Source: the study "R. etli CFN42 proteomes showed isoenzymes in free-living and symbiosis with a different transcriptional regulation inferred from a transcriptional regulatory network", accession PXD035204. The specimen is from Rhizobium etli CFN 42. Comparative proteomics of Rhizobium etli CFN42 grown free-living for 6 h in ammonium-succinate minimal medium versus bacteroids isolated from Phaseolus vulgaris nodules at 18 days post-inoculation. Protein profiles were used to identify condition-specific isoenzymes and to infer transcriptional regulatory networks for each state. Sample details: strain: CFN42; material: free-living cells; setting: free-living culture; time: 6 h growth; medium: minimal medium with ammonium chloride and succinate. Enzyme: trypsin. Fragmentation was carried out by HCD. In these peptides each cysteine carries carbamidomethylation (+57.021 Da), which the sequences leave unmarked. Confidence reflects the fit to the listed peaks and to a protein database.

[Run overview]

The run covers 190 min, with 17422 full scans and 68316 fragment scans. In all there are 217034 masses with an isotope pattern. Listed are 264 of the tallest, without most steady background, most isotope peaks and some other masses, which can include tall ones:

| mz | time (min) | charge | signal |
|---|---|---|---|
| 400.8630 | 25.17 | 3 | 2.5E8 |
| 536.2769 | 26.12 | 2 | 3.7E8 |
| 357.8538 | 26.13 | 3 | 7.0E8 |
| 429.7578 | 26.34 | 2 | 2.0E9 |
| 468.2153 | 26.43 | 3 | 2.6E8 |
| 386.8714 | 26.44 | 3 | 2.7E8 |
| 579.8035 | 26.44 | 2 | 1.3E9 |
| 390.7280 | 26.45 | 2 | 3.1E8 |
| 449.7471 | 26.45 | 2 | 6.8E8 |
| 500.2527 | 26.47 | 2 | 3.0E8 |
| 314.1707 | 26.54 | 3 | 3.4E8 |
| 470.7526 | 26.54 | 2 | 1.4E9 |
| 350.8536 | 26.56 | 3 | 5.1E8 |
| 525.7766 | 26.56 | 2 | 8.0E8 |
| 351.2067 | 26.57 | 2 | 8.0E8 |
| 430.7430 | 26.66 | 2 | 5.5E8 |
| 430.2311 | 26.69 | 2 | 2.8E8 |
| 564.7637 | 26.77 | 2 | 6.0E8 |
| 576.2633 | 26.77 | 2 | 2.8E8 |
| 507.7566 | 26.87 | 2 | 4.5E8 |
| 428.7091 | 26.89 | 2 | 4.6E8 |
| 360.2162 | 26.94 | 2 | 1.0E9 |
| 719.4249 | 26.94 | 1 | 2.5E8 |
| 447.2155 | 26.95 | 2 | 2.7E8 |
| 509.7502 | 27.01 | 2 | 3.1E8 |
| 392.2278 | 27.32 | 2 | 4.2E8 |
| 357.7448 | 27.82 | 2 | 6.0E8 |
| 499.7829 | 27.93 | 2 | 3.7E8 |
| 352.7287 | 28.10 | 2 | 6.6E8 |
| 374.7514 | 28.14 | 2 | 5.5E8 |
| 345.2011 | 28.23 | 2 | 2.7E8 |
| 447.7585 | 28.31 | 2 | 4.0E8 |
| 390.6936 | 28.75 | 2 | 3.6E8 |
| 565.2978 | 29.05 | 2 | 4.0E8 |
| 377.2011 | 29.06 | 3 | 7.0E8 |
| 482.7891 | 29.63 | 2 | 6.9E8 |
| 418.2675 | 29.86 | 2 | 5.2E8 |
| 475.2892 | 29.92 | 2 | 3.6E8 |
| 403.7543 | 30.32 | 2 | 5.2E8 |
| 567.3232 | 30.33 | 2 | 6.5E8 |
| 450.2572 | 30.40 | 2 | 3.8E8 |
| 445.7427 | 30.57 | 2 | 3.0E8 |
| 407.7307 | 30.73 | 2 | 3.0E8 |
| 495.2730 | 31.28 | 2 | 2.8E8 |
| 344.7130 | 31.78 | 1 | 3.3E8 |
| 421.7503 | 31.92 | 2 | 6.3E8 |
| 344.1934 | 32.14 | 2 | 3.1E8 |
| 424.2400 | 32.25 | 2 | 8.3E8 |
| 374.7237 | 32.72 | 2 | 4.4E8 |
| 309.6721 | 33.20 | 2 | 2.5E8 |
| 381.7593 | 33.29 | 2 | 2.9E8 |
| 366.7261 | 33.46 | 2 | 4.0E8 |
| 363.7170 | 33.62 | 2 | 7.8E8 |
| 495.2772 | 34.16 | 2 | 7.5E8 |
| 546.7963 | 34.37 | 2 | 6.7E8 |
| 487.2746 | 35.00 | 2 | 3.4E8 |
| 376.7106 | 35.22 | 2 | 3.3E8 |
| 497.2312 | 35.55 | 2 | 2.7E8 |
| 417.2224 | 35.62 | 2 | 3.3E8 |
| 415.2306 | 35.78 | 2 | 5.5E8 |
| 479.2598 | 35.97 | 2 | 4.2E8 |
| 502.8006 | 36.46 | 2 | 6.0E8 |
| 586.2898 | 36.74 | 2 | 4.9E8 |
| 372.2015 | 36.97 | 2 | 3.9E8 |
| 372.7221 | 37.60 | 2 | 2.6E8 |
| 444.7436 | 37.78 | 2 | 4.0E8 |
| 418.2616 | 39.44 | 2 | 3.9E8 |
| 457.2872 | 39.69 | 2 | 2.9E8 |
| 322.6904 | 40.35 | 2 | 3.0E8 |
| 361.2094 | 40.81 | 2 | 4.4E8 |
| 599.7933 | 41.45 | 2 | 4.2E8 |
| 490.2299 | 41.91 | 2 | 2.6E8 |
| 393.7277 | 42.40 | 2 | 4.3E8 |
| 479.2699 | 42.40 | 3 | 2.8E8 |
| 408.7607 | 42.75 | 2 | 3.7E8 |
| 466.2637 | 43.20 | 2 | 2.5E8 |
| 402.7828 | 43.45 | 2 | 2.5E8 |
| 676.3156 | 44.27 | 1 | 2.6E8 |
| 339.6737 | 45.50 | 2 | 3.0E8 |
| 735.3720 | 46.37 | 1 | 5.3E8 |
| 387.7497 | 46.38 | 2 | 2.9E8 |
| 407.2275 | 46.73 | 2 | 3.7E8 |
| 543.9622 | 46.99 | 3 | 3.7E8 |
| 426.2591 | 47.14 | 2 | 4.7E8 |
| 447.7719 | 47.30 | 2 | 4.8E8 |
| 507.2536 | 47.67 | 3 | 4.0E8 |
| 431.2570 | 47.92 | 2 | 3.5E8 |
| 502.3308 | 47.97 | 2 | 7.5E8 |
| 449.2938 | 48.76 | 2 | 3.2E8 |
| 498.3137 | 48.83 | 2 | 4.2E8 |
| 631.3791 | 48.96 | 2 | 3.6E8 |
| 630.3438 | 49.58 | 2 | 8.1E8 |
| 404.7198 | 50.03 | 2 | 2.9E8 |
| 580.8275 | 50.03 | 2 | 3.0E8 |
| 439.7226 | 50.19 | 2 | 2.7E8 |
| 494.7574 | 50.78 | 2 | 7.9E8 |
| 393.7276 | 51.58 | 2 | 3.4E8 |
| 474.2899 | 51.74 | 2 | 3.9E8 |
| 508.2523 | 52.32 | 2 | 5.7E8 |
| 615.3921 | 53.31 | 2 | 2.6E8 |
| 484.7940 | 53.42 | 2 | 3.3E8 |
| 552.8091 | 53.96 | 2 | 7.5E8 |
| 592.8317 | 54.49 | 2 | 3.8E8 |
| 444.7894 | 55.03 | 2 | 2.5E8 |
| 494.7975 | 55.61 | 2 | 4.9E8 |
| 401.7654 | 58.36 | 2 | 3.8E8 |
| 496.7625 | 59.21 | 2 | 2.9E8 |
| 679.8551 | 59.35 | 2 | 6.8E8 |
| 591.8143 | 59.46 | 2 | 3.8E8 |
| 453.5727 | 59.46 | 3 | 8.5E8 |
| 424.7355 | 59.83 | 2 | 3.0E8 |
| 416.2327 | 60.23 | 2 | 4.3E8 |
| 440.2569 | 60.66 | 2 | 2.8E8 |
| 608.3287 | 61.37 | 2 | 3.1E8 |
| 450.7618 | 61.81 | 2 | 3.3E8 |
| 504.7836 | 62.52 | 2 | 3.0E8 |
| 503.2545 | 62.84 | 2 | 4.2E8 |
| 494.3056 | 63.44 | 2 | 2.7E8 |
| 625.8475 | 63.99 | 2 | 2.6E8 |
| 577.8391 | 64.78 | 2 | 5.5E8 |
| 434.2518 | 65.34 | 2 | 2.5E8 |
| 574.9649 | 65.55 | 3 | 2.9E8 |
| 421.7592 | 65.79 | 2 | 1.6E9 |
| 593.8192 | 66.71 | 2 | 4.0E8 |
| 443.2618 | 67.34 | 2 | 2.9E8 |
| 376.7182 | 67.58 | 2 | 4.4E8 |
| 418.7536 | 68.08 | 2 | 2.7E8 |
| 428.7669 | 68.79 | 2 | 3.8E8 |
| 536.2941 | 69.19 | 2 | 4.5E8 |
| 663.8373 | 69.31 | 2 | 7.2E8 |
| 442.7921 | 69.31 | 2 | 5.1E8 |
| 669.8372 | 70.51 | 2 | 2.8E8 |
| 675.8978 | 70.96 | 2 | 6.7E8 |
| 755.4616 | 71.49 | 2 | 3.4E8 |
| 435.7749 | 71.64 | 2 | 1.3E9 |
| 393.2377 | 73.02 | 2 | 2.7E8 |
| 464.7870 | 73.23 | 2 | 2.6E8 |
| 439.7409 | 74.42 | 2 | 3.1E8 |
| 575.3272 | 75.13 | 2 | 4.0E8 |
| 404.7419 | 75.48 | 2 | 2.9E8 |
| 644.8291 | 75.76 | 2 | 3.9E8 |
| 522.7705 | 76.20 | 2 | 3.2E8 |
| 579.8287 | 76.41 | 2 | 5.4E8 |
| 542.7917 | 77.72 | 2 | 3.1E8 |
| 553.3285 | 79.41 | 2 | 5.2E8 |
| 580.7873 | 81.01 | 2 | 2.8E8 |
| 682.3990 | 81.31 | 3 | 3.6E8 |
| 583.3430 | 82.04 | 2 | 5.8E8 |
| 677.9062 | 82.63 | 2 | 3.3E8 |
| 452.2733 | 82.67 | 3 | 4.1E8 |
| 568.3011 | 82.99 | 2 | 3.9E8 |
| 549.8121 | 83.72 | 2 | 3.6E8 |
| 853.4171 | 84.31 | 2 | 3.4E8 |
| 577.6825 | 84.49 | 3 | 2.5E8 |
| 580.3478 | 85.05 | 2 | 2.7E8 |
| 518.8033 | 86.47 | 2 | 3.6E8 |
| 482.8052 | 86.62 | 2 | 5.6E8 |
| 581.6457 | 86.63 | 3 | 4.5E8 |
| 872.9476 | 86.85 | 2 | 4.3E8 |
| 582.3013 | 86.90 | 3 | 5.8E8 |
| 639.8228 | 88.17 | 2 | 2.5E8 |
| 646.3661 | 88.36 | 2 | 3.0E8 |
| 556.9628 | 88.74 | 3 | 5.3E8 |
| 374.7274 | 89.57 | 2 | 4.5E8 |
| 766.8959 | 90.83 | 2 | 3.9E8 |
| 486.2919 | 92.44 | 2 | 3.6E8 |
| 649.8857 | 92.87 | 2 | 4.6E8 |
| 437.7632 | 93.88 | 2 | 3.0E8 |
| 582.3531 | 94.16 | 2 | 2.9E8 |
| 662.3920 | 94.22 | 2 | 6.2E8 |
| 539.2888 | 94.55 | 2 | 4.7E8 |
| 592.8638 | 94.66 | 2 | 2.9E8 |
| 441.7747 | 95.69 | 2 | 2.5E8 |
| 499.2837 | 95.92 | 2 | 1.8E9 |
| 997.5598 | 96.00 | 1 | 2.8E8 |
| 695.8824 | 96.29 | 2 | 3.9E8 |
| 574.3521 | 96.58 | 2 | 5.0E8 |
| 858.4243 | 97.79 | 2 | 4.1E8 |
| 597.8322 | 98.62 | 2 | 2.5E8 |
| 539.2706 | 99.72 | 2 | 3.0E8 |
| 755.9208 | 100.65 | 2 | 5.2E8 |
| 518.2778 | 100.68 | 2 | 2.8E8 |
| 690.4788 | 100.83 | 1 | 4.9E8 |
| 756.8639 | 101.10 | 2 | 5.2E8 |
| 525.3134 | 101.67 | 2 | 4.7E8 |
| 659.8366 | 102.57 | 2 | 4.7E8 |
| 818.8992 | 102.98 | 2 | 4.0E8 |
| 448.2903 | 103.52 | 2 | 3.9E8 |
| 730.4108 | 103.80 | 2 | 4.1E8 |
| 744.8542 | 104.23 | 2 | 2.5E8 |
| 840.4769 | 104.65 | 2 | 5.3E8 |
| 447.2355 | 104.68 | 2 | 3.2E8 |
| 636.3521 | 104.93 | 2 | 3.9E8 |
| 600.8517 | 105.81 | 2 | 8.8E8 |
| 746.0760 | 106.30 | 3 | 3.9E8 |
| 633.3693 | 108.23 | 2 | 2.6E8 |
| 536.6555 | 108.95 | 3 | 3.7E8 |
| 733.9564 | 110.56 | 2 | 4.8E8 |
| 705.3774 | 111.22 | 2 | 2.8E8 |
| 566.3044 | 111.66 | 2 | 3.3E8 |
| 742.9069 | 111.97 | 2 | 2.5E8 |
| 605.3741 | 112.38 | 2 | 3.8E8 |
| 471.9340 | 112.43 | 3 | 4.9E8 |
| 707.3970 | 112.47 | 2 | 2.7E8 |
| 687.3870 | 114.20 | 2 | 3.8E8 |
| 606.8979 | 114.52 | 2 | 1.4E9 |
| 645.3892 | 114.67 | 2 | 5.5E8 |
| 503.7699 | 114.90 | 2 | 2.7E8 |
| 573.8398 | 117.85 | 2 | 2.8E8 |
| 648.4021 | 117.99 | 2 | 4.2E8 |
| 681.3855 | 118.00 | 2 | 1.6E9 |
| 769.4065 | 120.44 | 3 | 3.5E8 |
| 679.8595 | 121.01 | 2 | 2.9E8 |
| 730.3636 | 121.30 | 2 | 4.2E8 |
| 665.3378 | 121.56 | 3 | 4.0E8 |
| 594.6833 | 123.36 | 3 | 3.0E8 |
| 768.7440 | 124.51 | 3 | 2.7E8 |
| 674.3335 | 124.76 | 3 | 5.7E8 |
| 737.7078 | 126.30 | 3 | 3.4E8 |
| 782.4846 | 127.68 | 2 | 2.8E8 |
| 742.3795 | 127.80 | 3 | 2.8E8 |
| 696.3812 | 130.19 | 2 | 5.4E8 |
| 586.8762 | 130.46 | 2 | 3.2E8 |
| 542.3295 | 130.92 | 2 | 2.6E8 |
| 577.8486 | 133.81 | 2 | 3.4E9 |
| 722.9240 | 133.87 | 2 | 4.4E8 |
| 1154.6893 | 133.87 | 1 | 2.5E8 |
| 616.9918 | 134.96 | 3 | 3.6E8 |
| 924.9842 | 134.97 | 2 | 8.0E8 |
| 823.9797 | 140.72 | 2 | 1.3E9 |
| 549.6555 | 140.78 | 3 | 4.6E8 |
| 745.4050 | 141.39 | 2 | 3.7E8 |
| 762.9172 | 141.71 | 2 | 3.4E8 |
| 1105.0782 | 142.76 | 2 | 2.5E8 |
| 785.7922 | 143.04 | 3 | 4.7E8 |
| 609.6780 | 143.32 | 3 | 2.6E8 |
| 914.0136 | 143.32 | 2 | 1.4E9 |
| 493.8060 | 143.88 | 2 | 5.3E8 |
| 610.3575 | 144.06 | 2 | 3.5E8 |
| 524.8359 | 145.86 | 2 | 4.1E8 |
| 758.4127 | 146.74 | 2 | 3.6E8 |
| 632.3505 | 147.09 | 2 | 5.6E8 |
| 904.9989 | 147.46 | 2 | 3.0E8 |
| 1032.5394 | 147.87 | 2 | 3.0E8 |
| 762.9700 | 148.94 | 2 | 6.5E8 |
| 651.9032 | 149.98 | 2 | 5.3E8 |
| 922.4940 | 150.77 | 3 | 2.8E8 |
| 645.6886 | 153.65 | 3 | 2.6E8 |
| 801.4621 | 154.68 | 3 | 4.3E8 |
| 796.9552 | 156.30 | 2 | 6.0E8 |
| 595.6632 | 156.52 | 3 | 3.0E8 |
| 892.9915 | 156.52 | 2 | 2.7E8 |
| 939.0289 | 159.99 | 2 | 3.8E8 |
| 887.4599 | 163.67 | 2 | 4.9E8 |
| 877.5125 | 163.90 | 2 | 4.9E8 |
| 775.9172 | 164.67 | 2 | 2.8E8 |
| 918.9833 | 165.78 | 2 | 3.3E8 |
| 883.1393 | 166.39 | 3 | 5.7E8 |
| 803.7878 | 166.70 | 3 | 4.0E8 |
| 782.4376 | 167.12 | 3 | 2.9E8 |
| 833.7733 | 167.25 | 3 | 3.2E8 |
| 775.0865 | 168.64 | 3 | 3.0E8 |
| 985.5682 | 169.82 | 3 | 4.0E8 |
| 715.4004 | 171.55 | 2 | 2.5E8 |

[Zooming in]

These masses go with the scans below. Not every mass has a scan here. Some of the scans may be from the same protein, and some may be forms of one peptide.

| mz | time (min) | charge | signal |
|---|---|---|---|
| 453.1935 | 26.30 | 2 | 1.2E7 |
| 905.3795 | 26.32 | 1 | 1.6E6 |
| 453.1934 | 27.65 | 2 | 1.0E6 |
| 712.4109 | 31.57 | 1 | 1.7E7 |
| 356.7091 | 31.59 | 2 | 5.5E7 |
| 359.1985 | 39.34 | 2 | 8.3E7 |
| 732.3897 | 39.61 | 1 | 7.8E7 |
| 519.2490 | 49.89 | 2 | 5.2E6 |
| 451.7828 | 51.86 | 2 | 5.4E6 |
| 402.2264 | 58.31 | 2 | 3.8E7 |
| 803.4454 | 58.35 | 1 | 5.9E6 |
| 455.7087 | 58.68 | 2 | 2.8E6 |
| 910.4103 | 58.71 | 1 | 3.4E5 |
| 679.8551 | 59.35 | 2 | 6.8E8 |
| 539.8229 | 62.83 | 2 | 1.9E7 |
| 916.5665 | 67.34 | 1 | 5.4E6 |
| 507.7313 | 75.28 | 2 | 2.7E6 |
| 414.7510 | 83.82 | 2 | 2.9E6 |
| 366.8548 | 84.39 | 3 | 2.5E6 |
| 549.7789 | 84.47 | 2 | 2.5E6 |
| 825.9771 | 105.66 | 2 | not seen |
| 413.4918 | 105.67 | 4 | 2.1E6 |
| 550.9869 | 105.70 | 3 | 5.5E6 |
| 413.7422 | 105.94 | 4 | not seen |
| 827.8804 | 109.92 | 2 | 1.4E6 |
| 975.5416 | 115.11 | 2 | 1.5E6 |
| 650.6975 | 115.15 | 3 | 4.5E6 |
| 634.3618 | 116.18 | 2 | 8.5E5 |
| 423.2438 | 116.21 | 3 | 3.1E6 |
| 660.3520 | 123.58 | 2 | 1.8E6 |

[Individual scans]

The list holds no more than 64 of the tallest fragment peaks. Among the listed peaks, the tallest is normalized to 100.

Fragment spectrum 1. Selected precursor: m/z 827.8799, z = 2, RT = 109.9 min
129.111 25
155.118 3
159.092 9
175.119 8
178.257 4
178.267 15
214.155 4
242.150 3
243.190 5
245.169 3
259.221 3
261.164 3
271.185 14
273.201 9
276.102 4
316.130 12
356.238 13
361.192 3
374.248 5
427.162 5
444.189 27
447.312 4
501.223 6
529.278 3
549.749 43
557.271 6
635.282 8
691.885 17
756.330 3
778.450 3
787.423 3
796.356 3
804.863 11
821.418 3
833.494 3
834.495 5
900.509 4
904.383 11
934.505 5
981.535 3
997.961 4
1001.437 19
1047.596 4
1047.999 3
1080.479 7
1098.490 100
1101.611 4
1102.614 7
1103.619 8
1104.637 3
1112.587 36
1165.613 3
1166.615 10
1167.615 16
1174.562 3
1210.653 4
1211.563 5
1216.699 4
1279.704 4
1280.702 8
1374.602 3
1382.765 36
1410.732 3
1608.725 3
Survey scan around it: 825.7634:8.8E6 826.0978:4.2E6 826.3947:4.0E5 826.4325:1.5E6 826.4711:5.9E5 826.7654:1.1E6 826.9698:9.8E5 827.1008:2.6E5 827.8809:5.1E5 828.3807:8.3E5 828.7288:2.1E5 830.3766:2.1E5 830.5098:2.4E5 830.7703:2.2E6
Ion assignments: 159.092 -> imm(W), 175.119 -> y1+, 214.155 -> int(QL-CO), 242.150 -> int(QL), 316.130 -> b2+, 427.162 -> b3-NH3+, 444.189 -> b3+, 501.223 -> y9++, 529.278 -> a4+, 549.749 -> y10++, 557.271 -> b4+, 635.282 -> y5+, 904.383 -> y8+, 1001.437 -> y9+, 1080.479 -> y10-H2O+, 1098.490 -> y10+
Proposed sequence: WEQLPPGPDAEMER
Confidence in the match: 99%

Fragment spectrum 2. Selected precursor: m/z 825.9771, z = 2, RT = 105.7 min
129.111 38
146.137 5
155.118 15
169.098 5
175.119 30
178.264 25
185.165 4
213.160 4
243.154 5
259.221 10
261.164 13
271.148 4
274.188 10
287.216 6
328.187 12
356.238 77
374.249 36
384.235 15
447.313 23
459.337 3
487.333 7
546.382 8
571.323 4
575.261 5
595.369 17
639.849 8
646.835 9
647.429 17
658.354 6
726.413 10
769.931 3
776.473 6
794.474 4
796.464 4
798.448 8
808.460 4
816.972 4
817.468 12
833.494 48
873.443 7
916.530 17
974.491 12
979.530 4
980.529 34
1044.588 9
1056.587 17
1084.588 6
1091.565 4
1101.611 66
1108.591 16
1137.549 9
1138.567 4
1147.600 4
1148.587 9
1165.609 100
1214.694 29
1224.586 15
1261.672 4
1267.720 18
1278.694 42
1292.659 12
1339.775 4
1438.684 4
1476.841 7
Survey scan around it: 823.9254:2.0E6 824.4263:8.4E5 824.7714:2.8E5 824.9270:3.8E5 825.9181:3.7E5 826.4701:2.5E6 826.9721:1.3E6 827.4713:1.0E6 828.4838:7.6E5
Ion assignments: 175.119 -> y1+, 384.235 -> b4+, 595.369 -> y5+, 816.972 -> prec-H2O++, 817.468 -> prec-NH3++, 1056.587 -> b10+, 1267.720 -> y11+, 1339.775 -> b13+, 1476.841 -> b14+
Proposed sequence: AVGRPIFLSDLAVHR
Confidence in the match: 90%

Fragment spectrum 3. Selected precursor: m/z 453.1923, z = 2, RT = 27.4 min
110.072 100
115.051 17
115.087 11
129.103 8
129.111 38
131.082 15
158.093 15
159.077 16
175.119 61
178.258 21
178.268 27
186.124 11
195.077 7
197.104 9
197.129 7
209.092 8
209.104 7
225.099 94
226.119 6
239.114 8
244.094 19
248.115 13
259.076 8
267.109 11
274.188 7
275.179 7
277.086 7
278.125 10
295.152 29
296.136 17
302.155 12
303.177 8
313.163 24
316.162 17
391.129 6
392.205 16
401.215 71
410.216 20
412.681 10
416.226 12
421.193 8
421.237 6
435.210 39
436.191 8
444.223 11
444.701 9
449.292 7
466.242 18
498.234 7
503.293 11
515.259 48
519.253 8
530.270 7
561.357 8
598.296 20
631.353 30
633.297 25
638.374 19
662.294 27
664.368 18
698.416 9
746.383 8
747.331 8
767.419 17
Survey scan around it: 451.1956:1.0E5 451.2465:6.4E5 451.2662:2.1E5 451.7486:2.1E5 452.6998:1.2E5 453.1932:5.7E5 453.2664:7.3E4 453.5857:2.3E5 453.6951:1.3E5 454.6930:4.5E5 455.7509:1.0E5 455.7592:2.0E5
Ion assignments: 115.051 -> b2+, 158.093 -> y1-NH3+, 175.119 -> y1+, 244.094 -> b3+, 391.129 -> b4+, 401.215 -> y3+, 421.193 -> prec-CH4SO++, 498.234 -> y4-NH3+, 515.259 -> y4+, 598.296 -> y5-CH4SO+, 662.294 -> y5+
Proposed sequence: GGEM[Oxidation]NPER
Confidence in the match: 99%

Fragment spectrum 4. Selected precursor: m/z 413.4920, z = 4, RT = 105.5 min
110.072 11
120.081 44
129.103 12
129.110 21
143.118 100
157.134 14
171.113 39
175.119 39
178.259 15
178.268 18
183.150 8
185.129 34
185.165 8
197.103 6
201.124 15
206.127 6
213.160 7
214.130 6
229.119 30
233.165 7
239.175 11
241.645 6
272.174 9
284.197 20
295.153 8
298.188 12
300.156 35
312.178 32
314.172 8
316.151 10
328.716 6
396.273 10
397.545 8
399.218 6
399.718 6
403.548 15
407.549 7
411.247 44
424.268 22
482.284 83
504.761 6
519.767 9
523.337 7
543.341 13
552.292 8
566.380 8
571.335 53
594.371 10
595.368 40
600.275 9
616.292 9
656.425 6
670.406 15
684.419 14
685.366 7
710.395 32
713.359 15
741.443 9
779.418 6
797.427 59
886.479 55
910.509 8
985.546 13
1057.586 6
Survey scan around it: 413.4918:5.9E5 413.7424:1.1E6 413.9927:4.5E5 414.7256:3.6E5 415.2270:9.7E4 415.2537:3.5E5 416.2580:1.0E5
Ion assignments: 110.072 -> imm(H), 120.081 -> imm(F), 143.118 -> a2+, 157.134 -> int(LA-CO), 171.113 -> b2+, 175.119 -> y1+, 185.129 -> int(LA), 201.124 -> int(LS), 206.127 -> y3++, 214.130 -> int(GR), 229.119 -> int(DL), 241.645 -> y4++, 284.197 -> int(LAV), 295.153 -> y2-NH3+, 298.188 -> y5++, 300.156 -> int(DLA), 312.178 -> y2+, 316.151 -> int(LSD), 399.218 -> y7++, 411.247 -> y3+, 424.268 -> int(GRPI), 482.284 -> y4+, 566.380 -> a6+, 594.371 -> b6+, 595.368 -> y5+, 710.395 -> y6+, 741.443 -> b7+, 779.418 -> y7-H2O+, 797.427 -> y7+, 910.509 -> y8+, 1057.586 -> y9+
Proposed sequence: AVGRPIFLSDLAVHR
Confidence in the match: 99%

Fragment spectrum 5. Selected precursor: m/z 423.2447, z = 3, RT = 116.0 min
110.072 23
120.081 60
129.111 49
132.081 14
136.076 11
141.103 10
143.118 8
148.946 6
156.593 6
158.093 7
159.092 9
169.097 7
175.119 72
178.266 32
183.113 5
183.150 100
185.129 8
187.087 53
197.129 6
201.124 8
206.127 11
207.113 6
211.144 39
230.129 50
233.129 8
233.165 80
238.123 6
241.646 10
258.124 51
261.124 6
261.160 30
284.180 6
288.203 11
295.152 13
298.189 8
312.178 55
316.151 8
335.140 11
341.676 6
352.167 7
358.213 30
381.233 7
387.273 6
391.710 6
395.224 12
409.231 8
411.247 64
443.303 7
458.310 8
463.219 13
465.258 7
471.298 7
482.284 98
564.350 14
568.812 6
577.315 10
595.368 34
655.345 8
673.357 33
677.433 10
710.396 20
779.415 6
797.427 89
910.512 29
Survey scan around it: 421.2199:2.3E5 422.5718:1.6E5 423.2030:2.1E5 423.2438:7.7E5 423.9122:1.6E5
Compared with scan 4, the neutral mass is about 383.23 Da lighter. The peaks in common include that scan's y3++, y4+, y4++, y5+, y5++, y6+, y7+ and y8+. Shifted by that mass: scan 4's b6+ to 211.144 (b2+ here), b7+ to 358.213 (b3+ here).
Ion assignments: 110.072 -> imm(H), 120.081 -> imm(F), 156.593 -> y2++, 158.093 -> y1-NH3+, 175.119 -> y1+, 183.113 -> int(LS-H2O), 183.150 -> a2+, 185.129 -> int(LA), 201.124 -> int(LS), 206.127 -> y3++, 211.144 -> b2+, 233.165 -> int(IF-CO), 241.646 -> y4++, 261.160 -> int(IF), 295.152 -> y2-NH3+, 298.189 -> y5++, 312.178 -> y2+, 316.151 -> int(LSD), 358.213 -> b3+, 411.247 -> y3+, 443.303 -> a4+, 463.219 -> int(FLSD), 465.258 -> y4-NH3+, 471.298 -> b4+, 482.284 -> y4+, 595.368 -> y5+, 655.345 -> b6-H2O+, 673.357 -> b6+, 710.396 -> y6+, 779.415 -> y7-H2O+, 797.427 -> y7+, 910.512 -> y8+
Proposed sequence: PIFLSDLAVHR
Confidence in the match: 99%

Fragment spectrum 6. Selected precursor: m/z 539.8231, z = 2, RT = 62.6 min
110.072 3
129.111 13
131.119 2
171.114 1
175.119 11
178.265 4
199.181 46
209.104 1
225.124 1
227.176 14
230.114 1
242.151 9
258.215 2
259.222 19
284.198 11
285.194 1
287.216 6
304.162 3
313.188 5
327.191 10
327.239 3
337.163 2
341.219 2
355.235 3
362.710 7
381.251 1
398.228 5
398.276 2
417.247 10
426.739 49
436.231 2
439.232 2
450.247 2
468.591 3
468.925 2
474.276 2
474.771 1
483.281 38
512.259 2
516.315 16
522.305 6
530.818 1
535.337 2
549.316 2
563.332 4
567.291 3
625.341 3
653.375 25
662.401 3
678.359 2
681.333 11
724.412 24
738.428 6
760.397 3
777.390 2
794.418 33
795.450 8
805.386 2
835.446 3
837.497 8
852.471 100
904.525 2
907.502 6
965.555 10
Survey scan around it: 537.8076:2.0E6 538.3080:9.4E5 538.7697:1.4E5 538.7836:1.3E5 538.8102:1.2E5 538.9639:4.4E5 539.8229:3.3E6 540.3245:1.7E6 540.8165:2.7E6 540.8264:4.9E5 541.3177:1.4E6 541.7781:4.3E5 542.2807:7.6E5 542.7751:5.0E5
Ion assignments: 110.072 -> imm(H), 171.114 -> int(LG), 175.119 -> y1+, 199.181 -> a2+, 209.104 -> int(AH), 227.176 -> b2+, 242.151 -> int(LGA), 284.198 -> b3+, 304.162 -> y2+, 313.188 -> int(LGAA), 327.191 -> y5++, 327.239 -> a4+, 337.163 -> int(GAAH), 355.235 -> b4+, 362.710 -> y6++, 398.228 -> y7++, 417.247 -> y3+, 426.739 -> y8++, 474.276 -> y9-H2O++, 474.771 -> y9-NH3++, 483.281 -> y9++, 516.315 -> y4+, 530.818 -> prec-H2O++, 535.337 -> a6+, 563.332 -> b6+, 653.375 -> y5+, 662.401 -> b7+, 724.412 -> y6+, 795.450 -> y7+, 835.446 -> y8-NH3+, 852.471 -> y8+, 904.525 -> b9+, 965.555 -> y9+
Proposed sequence: LLGAAHVIER
Confidence in the match: 99%

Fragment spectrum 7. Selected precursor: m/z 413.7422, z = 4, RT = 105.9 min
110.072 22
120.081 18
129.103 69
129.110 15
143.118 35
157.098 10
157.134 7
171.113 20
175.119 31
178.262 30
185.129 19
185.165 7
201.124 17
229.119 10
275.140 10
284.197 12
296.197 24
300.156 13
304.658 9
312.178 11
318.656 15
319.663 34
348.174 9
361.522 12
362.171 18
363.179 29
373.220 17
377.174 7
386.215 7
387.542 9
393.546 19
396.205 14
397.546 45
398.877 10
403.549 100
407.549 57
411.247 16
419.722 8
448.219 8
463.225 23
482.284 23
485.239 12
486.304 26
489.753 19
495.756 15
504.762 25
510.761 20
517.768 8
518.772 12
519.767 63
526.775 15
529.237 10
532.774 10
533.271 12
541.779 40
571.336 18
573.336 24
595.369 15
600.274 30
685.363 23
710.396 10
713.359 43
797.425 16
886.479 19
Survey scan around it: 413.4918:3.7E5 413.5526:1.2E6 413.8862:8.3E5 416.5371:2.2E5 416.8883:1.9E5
Ion assignments: 110.072 -> imm(H), 120.081 -> imm(F), 143.118 -> a2+, 171.113 -> b2+, 175.119 -> y1+, 312.178 -> y2+, 411.247 -> y3+, 482.284 -> y4+, 595.369 -> y5+, 710.396 -> y6+, 797.425 -> y7+
Proposed sequence: AVGRPIFLSDLAVHR via the M+1 peak
Confidence in the match: 98%

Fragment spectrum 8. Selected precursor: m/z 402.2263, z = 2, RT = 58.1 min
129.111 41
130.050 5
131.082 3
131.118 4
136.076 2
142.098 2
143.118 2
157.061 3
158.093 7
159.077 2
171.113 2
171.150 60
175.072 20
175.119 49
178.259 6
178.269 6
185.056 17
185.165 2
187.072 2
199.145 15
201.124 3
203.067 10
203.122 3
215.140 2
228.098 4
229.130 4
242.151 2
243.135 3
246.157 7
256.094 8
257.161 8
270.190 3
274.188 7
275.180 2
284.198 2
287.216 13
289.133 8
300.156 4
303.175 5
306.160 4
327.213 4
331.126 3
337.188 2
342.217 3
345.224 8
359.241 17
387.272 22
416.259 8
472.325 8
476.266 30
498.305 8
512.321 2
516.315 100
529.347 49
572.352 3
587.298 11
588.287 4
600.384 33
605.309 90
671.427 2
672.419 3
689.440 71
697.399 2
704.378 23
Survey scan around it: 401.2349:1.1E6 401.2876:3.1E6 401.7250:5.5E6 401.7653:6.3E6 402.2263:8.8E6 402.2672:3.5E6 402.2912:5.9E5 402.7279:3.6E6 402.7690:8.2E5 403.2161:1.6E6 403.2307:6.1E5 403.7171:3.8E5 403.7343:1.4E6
Ion assignments: 158.093 -> y1-NH3+, 171.150 -> a2+, 175.119 -> y1+, 199.145 -> b2+, 289.133 -> y2-NH3+, 300.156 -> int(EGL), 306.160 -> y2+, 476.266 -> y4+, 587.298 -> y5-H2O+, 588.287 -> y5-NH3+, 605.309 -> y5+, 704.378 -> y6+
Proposed sequence: VVEGLMR
Confidence in the match: 98%
Another precursor seems to contribute: DSAGLLAR (2+), giving 203.067 -> b2+, 246.157 -> y2+, 331.126 -> b4+, 359.241 -> y3+, 472.325 -> y4+, 529.347 -> y5+, 600.384 -> y6+

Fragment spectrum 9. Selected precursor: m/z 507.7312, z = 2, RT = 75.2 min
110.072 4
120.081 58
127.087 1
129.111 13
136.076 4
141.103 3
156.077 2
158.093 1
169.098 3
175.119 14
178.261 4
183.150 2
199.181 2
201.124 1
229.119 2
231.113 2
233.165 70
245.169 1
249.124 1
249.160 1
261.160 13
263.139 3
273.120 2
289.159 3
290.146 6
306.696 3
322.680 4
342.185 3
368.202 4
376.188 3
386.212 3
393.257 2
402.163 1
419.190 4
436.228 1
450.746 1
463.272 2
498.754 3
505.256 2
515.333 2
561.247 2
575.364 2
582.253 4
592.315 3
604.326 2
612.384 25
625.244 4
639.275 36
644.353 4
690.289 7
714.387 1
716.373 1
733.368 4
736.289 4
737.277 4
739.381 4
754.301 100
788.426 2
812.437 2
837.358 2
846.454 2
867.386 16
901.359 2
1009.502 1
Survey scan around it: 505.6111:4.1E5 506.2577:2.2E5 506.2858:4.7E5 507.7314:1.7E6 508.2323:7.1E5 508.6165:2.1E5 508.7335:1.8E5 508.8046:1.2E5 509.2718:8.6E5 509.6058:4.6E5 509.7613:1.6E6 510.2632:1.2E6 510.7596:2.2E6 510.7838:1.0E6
Ion assignments: 120.081 -> imm(F), 136.076 -> imm(Y), 158.093 -> y1-NH3+, 175.119 -> y1+, 201.124 -> int(LD-CO), 229.119 -> int(LD), 233.165 -> a2+, 261.160 -> b2+, 273.120 -> y2-NH3+, 290.146 -> y2+, 376.188 -> b3+, 402.163 -> y3-NH3+, 419.190 -> y3+, 582.253 -> y4+, 639.275 -> y5+, 736.289 -> y6-H2O+, 737.277 -> y6-NH3+, 754.301 -> y6+, 867.386 -> y7+
Proposed sequence: FLDGYEDR
Confidence in the match: 99%

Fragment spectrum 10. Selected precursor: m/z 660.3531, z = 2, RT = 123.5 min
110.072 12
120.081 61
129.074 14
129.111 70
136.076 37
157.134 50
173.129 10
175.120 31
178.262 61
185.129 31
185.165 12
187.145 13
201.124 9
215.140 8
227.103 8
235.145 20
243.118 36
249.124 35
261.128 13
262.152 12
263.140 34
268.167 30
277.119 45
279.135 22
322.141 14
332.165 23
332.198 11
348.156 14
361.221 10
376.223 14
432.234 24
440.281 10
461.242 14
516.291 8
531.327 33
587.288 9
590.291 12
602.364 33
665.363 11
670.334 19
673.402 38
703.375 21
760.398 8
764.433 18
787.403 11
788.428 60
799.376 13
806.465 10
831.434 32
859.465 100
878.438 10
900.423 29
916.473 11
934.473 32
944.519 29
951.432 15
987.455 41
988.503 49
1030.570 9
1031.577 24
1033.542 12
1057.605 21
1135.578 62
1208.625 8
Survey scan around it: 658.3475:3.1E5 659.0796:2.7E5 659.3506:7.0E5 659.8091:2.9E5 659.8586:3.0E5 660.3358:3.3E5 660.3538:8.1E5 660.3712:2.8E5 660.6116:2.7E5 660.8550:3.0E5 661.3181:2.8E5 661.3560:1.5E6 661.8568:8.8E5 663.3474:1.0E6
Ion assignments: 120.081 -> imm(F), 157.134 -> a2+, 175.120 -> y1+, 185.129 -> b2+, 262.152 -> y2+, 332.198 -> b3+, 348.156 -> int(FEA), 361.221 -> y3+, 461.242 -> b4+, 531.327 -> y5+, 602.364 -> y6+, 673.402 -> y7+, 788.428 -> y8+, 859.465 -> y9+, 988.503 -> y10+, 1135.578 -> y11+
Proposed sequence: AIFEADAAGLVSR
Confidence in the match: 99%

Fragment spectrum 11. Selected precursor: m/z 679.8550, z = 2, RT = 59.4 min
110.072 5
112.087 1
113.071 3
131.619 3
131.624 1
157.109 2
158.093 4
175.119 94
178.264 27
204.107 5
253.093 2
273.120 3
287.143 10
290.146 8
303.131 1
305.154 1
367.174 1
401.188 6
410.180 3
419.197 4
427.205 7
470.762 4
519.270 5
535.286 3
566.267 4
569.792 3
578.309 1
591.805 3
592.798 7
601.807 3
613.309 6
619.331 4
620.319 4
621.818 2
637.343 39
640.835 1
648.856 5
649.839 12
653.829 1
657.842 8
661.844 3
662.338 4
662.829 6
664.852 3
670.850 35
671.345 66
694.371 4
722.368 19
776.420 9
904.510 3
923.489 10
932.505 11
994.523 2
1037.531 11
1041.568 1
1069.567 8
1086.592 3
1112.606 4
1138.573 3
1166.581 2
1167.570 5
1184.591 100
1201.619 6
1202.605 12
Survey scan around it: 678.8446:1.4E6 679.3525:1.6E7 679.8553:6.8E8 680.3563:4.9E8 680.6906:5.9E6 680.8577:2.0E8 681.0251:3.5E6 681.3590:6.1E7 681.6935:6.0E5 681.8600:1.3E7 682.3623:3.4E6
Ion assignments: -
Proposed sequence: not identified

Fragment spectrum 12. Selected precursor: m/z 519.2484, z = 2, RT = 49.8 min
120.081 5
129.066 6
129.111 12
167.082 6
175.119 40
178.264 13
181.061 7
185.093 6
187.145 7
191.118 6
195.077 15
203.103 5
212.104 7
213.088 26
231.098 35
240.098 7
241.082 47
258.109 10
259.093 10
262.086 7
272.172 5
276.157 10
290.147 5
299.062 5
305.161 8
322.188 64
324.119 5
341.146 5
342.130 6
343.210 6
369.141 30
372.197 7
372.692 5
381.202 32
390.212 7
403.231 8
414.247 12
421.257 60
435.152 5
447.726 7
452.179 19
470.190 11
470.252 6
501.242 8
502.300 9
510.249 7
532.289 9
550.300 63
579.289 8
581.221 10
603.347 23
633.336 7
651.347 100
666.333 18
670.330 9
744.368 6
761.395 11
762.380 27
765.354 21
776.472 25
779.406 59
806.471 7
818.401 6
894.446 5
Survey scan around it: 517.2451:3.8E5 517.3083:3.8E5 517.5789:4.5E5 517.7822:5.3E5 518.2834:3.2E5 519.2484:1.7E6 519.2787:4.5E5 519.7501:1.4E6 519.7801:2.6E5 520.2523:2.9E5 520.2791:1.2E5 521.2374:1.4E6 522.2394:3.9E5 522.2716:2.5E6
Ion assignments: 120.081 -> imm(F), 175.119 -> y1+, 231.098 -> a2+, 240.098 -> int(EQ-H2O), 241.082 -> b2-H2O+, 258.109 -> int(EQ), 259.093 -> b2+, 305.161 -> y2-NH3+, 322.188 -> y2+, 369.141 -> b3-H2O+, 381.202 -> y6-H2O++, 421.257 -> y3+, 470.190 -> b4-H2O+, 510.249 -> prec-H2O++, 532.289 -> y4-H2O+, 550.300 -> y4+, 633.336 -> y5-H2O+, 651.347 -> y5+, 761.395 -> y6-H2O+, 762.380 -> y6-NH3+, 779.406 -> y6+
Proposed sequence: EEQTEVFR
Confidence in the match: 99%

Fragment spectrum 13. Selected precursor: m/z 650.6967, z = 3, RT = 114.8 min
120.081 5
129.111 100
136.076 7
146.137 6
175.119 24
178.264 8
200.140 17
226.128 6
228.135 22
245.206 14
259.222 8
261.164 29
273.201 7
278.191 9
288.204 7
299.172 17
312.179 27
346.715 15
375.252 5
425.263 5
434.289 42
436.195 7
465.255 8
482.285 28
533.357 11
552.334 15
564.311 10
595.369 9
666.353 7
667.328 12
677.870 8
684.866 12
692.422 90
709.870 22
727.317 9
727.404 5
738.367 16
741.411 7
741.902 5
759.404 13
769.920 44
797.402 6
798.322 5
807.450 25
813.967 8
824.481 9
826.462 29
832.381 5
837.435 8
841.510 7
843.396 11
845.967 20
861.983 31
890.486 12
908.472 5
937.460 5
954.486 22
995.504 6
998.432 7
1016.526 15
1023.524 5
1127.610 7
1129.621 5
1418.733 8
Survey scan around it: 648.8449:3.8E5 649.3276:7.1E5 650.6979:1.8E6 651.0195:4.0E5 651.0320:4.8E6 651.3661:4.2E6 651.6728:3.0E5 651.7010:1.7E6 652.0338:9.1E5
Ion assignments: 175.119 -> y1+, 200.140 -> a2+, 228.135 -> b2+, 299.172 -> b3+, 684.866 -> y12++, 741.411 -> y13++, 769.920 -> y14++, 826.462 -> y15++, 861.983 -> y16++, 1023.524 -> y9-NH3+
Proposed sequence: NLAIGLSQLPESERPAVR
Confidence in the match: 90%

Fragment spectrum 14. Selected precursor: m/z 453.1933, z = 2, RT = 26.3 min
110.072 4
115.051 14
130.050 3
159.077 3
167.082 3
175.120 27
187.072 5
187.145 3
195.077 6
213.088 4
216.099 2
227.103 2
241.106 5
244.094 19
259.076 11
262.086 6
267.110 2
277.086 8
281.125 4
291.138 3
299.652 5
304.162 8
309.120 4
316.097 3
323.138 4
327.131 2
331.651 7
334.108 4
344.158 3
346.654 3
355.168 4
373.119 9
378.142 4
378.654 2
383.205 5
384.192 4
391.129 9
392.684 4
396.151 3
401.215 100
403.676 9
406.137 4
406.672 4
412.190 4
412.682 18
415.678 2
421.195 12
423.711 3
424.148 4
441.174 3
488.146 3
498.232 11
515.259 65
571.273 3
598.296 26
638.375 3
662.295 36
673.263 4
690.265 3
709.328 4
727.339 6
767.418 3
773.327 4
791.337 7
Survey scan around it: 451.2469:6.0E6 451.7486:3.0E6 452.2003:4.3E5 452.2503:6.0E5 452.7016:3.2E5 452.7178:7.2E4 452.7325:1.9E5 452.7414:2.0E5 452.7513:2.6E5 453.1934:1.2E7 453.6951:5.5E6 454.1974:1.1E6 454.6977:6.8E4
The same precursor as scan 3. Recurring here: scan 3's b2+, b3+, b4+, y1+, y3+, y4+ and y5+.
Ion assignments: 115.051 -> b2+, 159.077 -> int(GE-CO), 175.120 -> y1+, 187.072 -> int(GE), 216.099 -> a3+, 227.103 -> int(PE), 244.094 -> b3+, 259.076 -> int(EM[Oxidation]-H2O), 262.086 -> int(M[Oxidation]N), 277.086 -> int(EM[Oxidation]), 299.652 -> y5-CH4SO++, 304.162 -> y2+, 316.097 -> int(GEM[Oxidation]-H2O), 323.138 -> y5-NH3++, 327.131 -> b4-CH4SO+, 331.651 -> y5++, 334.108 -> int(GEM[Oxidation]), 373.119 -> b4-H2O+, 383.205 -> y3-H2O+, 384.192 -> y3-NH3+, 391.129 -> b4+, 401.215 -> y3+, 415.678 -> y7-H2O++, 421.195 -> prec-CH4SO++, 441.174 -> b5-CH4SO+, 488.146 -> b5-NH3+, 498.232 -> y4-NH3+, 515.259 -> y4+, 598.296 -> y5-CH4SO+, 662.295 -> y5+, 727.339 -> y6-CH4SO+, 773.327 -> y6-H2O+, 791.337 -> y6+
Proposed sequence: GGEM[Oxidation]NPER
Confidence in the match: 99%

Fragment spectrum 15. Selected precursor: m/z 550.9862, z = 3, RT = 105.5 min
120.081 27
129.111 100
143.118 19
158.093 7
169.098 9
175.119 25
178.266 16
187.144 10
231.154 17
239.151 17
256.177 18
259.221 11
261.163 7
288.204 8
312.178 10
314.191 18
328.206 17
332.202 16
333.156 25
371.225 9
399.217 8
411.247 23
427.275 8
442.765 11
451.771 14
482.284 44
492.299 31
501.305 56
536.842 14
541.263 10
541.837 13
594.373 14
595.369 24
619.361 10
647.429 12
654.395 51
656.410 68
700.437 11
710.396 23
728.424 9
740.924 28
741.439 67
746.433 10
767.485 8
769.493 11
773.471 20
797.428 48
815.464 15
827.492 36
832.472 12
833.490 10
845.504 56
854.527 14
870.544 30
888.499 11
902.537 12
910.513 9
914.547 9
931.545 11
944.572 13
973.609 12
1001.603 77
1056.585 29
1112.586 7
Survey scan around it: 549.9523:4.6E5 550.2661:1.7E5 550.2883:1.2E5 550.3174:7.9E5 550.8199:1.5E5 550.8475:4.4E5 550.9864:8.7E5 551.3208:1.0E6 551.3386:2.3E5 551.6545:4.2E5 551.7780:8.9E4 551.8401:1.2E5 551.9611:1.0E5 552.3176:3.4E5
Same neutral mass as scan 4, in a different charge state and at about the same time. The peaks in common include scan 4's y2+, y3+, y4+, y5+, y6+, y7+, y7++ and y8+.
Ion assignments: 120.081 -> imm(F), 143.118 -> a2+, 158.093 -> y1-NH3+, 175.119 -> y1+, 312.178 -> y2+, 371.225 -> b7++, 399.217 -> y7++, 411.247 -> y3+, 482.284 -> y4+, 594.373 -> b6+, 595.369 -> y5+, 710.396 -> y6+, 740.924 -> y13++, 741.439 -> b7+, 797.428 -> y7+, 854.527 -> b8+, 910.513 -> y8+, 1056.585 -> b10+
Proposed sequence: AVGRPIFLSDLAVHR
Confidence in the match: 99%

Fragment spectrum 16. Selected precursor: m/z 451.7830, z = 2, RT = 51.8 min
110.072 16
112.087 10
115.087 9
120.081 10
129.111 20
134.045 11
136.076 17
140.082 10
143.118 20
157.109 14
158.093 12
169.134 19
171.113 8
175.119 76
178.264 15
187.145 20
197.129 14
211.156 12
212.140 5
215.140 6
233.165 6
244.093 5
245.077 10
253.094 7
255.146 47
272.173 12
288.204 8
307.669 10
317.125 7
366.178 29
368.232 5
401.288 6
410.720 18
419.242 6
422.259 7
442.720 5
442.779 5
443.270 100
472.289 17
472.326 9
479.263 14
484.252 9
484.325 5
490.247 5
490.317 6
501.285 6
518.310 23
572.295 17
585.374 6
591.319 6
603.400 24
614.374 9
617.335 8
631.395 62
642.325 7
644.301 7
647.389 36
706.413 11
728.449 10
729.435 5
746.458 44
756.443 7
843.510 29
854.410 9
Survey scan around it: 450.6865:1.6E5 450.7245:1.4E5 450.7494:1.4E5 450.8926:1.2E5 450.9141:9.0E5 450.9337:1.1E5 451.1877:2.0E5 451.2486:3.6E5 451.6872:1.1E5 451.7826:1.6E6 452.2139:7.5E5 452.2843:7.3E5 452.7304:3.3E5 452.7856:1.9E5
Ion assignments: 112.087 -> imm(R-NH3), 136.076 -> imm(Y), 157.109 -> y1-H2O+, 158.093 -> y1-NH3+, 175.119 -> y1+, 255.146 -> y2-NH3+, 272.173 -> y2+, 368.232 -> y3-NH3+, 419.242 -> b3+, 442.779 -> prec-H2O++, 443.270 -> prec-NH3++, 484.325 -> y4+, 490.317 -> a4+, 501.285 -> b4-NH3+, 518.310 -> b4+, 603.400 -> a5+, 631.395 -> b5+, 647.389 -> y5+, 728.449 -> b6+, 729.435 -> y6-NH3+, 746.458 -> y6+
Proposed sequence: RVYVLPR
Confidence in the match: 99%

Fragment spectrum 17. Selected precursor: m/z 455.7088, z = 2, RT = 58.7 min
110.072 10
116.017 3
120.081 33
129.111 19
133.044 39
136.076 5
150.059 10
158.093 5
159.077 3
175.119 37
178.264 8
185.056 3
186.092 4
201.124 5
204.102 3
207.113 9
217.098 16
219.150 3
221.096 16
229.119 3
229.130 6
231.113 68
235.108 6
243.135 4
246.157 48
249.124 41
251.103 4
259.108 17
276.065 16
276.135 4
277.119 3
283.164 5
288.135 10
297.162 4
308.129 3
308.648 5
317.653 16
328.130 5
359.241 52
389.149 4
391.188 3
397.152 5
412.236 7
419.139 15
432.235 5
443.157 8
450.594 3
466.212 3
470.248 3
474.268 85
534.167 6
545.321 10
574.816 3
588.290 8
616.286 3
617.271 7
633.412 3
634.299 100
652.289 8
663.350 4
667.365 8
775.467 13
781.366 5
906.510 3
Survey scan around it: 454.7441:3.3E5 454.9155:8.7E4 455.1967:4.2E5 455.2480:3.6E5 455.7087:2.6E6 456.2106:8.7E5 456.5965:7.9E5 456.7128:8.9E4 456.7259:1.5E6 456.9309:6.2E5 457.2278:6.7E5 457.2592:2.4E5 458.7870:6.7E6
Ion assignments: 120.081 -> imm(F), 133.044 -> imm(C(cam)), 158.093 -> y1-NH3+, 175.119 -> y1+, 201.124 -> int(DI-CO), 229.119 -> int(DI), 229.130 -> y2-NH3+, 246.157 -> y2+, 249.124 -> a2+, 259.108 -> b2-H2O+, 276.065 -> int(CD), 277.119 -> b2+, 308.648 -> y5-H2O++, 317.653 -> y5++, 359.241 -> y3+, 389.149 -> int(CDI), 391.188 -> y6++, 419.139 -> b3-H2O+, 474.268 -> y4+, 534.167 -> b4-H2O+, 616.286 -> y5-H2O+, 617.271 -> y5-NH3+, 634.299 -> y5+, 781.366 -> y6+
Proposed sequence: EFCDIAR
Confidence in the match: 98%

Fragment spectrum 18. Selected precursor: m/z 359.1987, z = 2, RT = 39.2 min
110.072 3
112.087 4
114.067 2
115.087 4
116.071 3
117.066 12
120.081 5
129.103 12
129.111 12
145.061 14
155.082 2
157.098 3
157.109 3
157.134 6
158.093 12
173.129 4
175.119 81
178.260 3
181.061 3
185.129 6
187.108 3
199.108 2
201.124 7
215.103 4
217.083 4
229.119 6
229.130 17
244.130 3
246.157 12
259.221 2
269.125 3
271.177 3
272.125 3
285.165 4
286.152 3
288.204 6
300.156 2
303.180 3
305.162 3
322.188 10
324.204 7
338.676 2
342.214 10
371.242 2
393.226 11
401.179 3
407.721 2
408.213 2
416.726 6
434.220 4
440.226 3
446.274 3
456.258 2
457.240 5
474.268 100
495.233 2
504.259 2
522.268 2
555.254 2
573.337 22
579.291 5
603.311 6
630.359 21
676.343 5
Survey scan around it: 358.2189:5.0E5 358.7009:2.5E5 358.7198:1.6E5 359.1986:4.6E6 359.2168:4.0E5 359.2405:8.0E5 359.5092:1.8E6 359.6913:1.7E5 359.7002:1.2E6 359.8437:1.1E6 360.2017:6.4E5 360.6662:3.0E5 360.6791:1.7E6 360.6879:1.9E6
Ion assignments: 112.087 -> imm(R-NH3), 117.066 -> a2+, 129.103 -> int(GV-CO), 145.061 -> b2+, 157.098 -> int(GV), 157.109 -> y1-H2O+, 157.134 -> int(LA-CO), 158.093 -> y1-NH3+, 175.119 -> y1+, 185.129 -> int(LA), 187.108 -> int(VD-CO), 201.124 -> int(DL-CO), 215.103 -> int(VD), 229.119 -> int(DL), 229.130 -> y2-NH3+, 244.130 -> b3+, 246.157 -> y2+, 272.125 -> int(GVD), 300.156 -> int(DLA), 342.214 -> y3-NH3+, 456.258 -> y4-H2O+, 457.240 -> y4-NH3+, 474.268 -> y4+, 573.337 -> y5+, 630.359 -> y6+
Proposed sequence: SGVDLAR
Confidence in the match: 95%

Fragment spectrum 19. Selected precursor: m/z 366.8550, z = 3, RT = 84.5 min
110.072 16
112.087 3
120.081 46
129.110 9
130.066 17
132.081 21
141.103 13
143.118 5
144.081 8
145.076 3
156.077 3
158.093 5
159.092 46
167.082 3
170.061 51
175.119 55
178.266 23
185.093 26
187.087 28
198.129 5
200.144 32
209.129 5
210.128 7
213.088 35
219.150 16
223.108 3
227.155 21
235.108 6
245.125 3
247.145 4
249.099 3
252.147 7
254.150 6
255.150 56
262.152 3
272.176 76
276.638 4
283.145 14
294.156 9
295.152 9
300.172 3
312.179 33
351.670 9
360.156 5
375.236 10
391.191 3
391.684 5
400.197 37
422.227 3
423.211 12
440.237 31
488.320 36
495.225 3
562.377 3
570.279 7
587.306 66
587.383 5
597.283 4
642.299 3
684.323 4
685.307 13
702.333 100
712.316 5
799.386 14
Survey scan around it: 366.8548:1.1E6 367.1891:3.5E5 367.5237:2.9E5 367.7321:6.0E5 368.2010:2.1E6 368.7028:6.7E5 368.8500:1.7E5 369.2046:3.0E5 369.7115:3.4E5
Ion assignments: 110.072 -> imm(H), 112.087 -> imm(R-NH3), 120.081 -> imm(F), 158.093 -> y1-NH3+, 159.092 -> imm(W), 175.119 -> y1+, 185.093 -> int(PD-CO), 213.088 -> int(PD), 272.176 -> a2+, 294.156 -> y4++, 295.152 -> y2-NH3+, 300.172 -> b2+, 312.179 -> y2+, 351.670 -> y5++, 360.156 -> int(PDF), 391.191 -> y6-H2O++, 391.684 -> y6-NH3++, 400.197 -> y6++, 422.227 -> y3-H2O+, 423.211 -> y3-NH3+, 440.237 -> y3+, 570.279 -> y4-NH3+, 587.306 -> y4+, 684.323 -> y5-H2O+, 685.307 -> y5-NH3+, 702.333 -> y5+, 799.386 -> y6+
Proposed sequence: WIPDFQHR
Confidence in the match: 99%

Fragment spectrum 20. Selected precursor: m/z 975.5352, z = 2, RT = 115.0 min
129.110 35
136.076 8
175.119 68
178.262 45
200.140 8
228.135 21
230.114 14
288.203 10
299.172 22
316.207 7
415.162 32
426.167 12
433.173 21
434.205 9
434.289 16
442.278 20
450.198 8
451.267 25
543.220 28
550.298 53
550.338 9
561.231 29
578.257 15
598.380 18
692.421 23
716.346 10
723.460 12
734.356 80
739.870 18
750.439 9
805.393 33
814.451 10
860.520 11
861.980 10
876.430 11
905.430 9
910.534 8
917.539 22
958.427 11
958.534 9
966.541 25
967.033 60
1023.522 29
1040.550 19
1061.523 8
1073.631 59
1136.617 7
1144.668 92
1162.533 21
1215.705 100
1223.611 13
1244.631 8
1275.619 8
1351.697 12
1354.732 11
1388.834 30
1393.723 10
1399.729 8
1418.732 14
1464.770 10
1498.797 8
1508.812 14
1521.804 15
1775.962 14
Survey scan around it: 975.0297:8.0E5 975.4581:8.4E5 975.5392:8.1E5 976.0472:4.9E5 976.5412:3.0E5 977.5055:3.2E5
The same neutral mass as scan 13, in a different charge state and at about the same time. Shared peaks include scan 13's b2+, b3+, y1+ and y16++.
Ion assignments: 175.119 -> y1+, 200.140 -> a2+, 228.135 -> b2+, 299.172 -> b3+, 442.278 -> y4+, 451.267 -> b5-H2O+, 598.380 -> y5+, 814.451 -> y7+, 861.980 -> y16++, 910.534 -> b9+, 966.541 -> prec-H2O++, 967.033 -> prec-NH3++, 1023.522 -> y9-NH3+, 1040.550 -> y9+, 1351.697 -> y12-NH3+, 1464.770 -> y13-NH3+, 1508.812 -> b14+, 1521.804 -> y14-NH3+, 1775.962 -> b17+
Proposed sequence: NLAIGLSQLPESERPAVR
Confidence in the match: 85%

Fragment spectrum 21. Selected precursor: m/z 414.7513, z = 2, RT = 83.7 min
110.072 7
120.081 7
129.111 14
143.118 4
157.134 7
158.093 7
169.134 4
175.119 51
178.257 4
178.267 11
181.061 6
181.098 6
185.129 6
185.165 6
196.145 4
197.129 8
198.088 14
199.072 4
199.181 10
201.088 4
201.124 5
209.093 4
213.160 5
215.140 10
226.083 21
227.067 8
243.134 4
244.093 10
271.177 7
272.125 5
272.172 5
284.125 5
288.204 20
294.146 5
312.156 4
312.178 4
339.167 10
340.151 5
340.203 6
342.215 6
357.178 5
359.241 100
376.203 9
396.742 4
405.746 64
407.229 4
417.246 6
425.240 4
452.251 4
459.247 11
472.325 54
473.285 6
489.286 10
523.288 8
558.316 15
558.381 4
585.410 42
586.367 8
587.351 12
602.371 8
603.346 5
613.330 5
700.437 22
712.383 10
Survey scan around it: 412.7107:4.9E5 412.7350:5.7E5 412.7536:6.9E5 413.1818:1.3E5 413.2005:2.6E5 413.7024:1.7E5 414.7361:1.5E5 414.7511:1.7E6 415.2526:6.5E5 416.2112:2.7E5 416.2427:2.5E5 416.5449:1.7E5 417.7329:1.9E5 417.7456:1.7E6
Ion assignments: 157.134 -> int(IA-CO), 158.093 -> y1-NH3+, 175.119 -> y1+, 185.129 -> int(IA), 226.083 -> b2-H2O+, 227.067 -> b2-NH3+, 244.093 -> b2+, 271.177 -> y2-NH3+, 288.204 -> y2+, 339.167 -> b3-H2O+, 340.151 -> b3-NH3+, 342.215 -> y3-NH3+, 357.178 -> b3+, 359.241 -> y3+, 405.746 -> prec-H2O++, 452.251 -> b4-H2O+, 472.325 -> y4+, 523.288 -> b5-H2O+, 585.410 -> y5+, 700.437 -> y6+
Proposed sequence: QDLIAIR
Confidence in the match: 99%

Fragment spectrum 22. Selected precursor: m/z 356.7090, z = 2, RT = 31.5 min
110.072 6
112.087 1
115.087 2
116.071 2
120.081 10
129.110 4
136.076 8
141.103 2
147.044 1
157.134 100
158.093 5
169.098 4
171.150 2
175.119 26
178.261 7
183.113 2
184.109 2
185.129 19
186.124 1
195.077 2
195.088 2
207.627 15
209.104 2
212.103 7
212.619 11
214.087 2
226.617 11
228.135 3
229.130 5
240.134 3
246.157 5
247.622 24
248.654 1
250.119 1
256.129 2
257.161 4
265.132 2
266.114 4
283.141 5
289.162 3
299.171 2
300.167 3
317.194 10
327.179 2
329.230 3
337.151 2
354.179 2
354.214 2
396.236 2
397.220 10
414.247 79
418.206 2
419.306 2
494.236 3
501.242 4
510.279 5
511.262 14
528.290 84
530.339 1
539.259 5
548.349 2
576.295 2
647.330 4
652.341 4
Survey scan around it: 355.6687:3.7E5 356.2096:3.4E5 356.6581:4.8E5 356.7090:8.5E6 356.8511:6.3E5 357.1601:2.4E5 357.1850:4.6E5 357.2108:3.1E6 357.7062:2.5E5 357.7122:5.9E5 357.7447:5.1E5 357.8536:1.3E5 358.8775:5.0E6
Ion assignments: 112.087 -> imm(R-NH3), 141.103 -> int(PA-CO), 157.134 -> a2+, 158.093 -> y1-NH3+, 169.098 -> int(PA), 175.119 -> y1+, 184.109 -> int(NP-CO), 185.129 -> b2+, 207.627 -> y4++, 212.103 -> int(NP), 228.135 -> int(IN), 229.130 -> y2-NH3+, 240.134 -> int(PAA), 246.157 -> y2+, 283.141 -> int(NPA), 299.171 -> b3+, 300.167 -> y3-NH3+, 317.194 -> y3+, 354.179 -> int(NPAA), 396.236 -> y4-H2O+, 397.220 -> y4-NH3+, 414.247 -> y4+, 511.262 -> y5-NH3+, 528.290 -> y5+
Proposed sequence: AINPAAR
Confidence in the match: 98%

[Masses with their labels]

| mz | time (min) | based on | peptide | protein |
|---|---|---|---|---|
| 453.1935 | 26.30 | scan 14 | GGEM[Oxidation]NPER | Cobalamin synthesis protein, P47K family (Q2K456) |
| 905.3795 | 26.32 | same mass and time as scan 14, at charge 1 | GGEM[Oxidation]NPER | Cobalamin synthesis protein, P47K family (Q2K456) |
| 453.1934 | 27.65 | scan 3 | GGEM[Oxidation]NPER | Cobalamin synthesis protein, P47K family (Q2K456) |
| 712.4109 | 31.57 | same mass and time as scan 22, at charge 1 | AINPAAR | Cobalamin synthesis protein, P47K family (Q2K456) |
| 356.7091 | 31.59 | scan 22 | AINPAAR | Cobalamin synthesis protein, P47K family (Q2K456) |
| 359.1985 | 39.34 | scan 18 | SGVDLAR | Cobalamin synthesis protein, P47K family (Q2K456) |
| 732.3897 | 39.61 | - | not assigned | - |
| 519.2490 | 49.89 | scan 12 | EEQTEVFR | Probable alpha-glycosyltransferase protein (Q2KC66) |
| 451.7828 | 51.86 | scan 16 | RVYVLPR | Uncharacterized protein (Q2K647) |
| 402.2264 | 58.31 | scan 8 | VVEGLMR | Cobalamin synthesis protein, P47K family (Q2K456) |
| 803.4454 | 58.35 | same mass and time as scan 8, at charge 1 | VVEGLMR | Cobalamin synthesis protein, P47K family (Q2K456) |
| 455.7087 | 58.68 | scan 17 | EFCDIAR | Probable alpha-glycosyltransferase protein (Q2KC66) |
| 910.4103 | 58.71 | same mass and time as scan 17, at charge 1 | EFCDIAR | Probable alpha-glycosyltransferase protein (Q2KC66) |
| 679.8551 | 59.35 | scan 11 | not assigned | - |
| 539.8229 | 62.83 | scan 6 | LLGAAHVIER | Probable alpha-glycosyltransferase protein (Q2KC66) |
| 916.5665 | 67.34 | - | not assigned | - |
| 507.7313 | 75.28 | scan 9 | FLDGYEDR | Probable alpha-glycosyltransferase protein (Q2KC66) |
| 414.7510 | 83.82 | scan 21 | QDLIAIR | Uncharacterized protein (Q2K647) |
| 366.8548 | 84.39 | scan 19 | WIPDFQHR | Probable alpha-glycosyltransferase protein (Q2KC66) |
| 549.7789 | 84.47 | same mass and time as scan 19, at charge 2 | WIPDFQHR | Probable alpha-glycosyltransferase protein (Q2KC66) |
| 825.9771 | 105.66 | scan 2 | AVGRPIFLSDLAVHR | Probable alpha-glycosyltransferase protein (Q2KC66) |
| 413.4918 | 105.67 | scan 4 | AVGRPIFLSDLAVHR | Probable alpha-glycosyltransferase protein (Q2KC66) |
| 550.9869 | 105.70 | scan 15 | AVGRPIFLSDLAVHR | Probable alpha-glycosyltransferase protein (Q2KC66) |
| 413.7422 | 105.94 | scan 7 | AVGRPIFLSDLAVHR via the M+1 peak | Probable alpha-glycosyltransferase protein (Q2KC66) |
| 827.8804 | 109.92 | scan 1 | WEQLPPGPDAEMER | Probable alpha-glycosyltransferase protein (Q2KC66) |
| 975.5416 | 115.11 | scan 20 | NLAIGLSQLPESERPAVR | Probable alpha-glycosyltransferase protein (Q2KC66) |
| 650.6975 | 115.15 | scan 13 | NLAIGLSQLPESERPAVR | Probable alpha-glycosyltransferase protein (Q2KC66) |
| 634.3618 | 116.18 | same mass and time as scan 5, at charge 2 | PIFLSDLAVHR | Probable alpha-glycosyltransferase protein (Q2KC66) |
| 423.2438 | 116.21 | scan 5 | PIFLSDLAVHR | Probable alpha-glycosyltransferase protein (Q2KC66) |
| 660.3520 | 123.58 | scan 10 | AIFEADAAGLVSR | Probable alpha-glycosyltransferase protein (Q2KC66) |

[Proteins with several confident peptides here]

- Scans 1, 2, 4, 5, 6, 7, 9, 10, 12, 13, 15, 17, 19 and 20: 10 peptides of Probable alpha-glycosyltransferase protein (RHE_CH00756, Q2KC66). These scans cover residues 29-77, 111-118, 270-277, 300-314, 340-353 and 369-375 of its 389 residues.
- Scans 3, 8, 14, 18 and 22: 4 peptides of Cobalamin synthesis protein, P47K family (RHE_CH03625, Q2K456). These scans cover residues 83-89, 180-186, 193-199 and 276-283 of its 365 residues.
- Scans 16 and 21: 2 peptides of Uncharacterized protein (RHE_CH02922, Q2K647). These scans cover residues 11-17 and 102-108 of its 164 residues.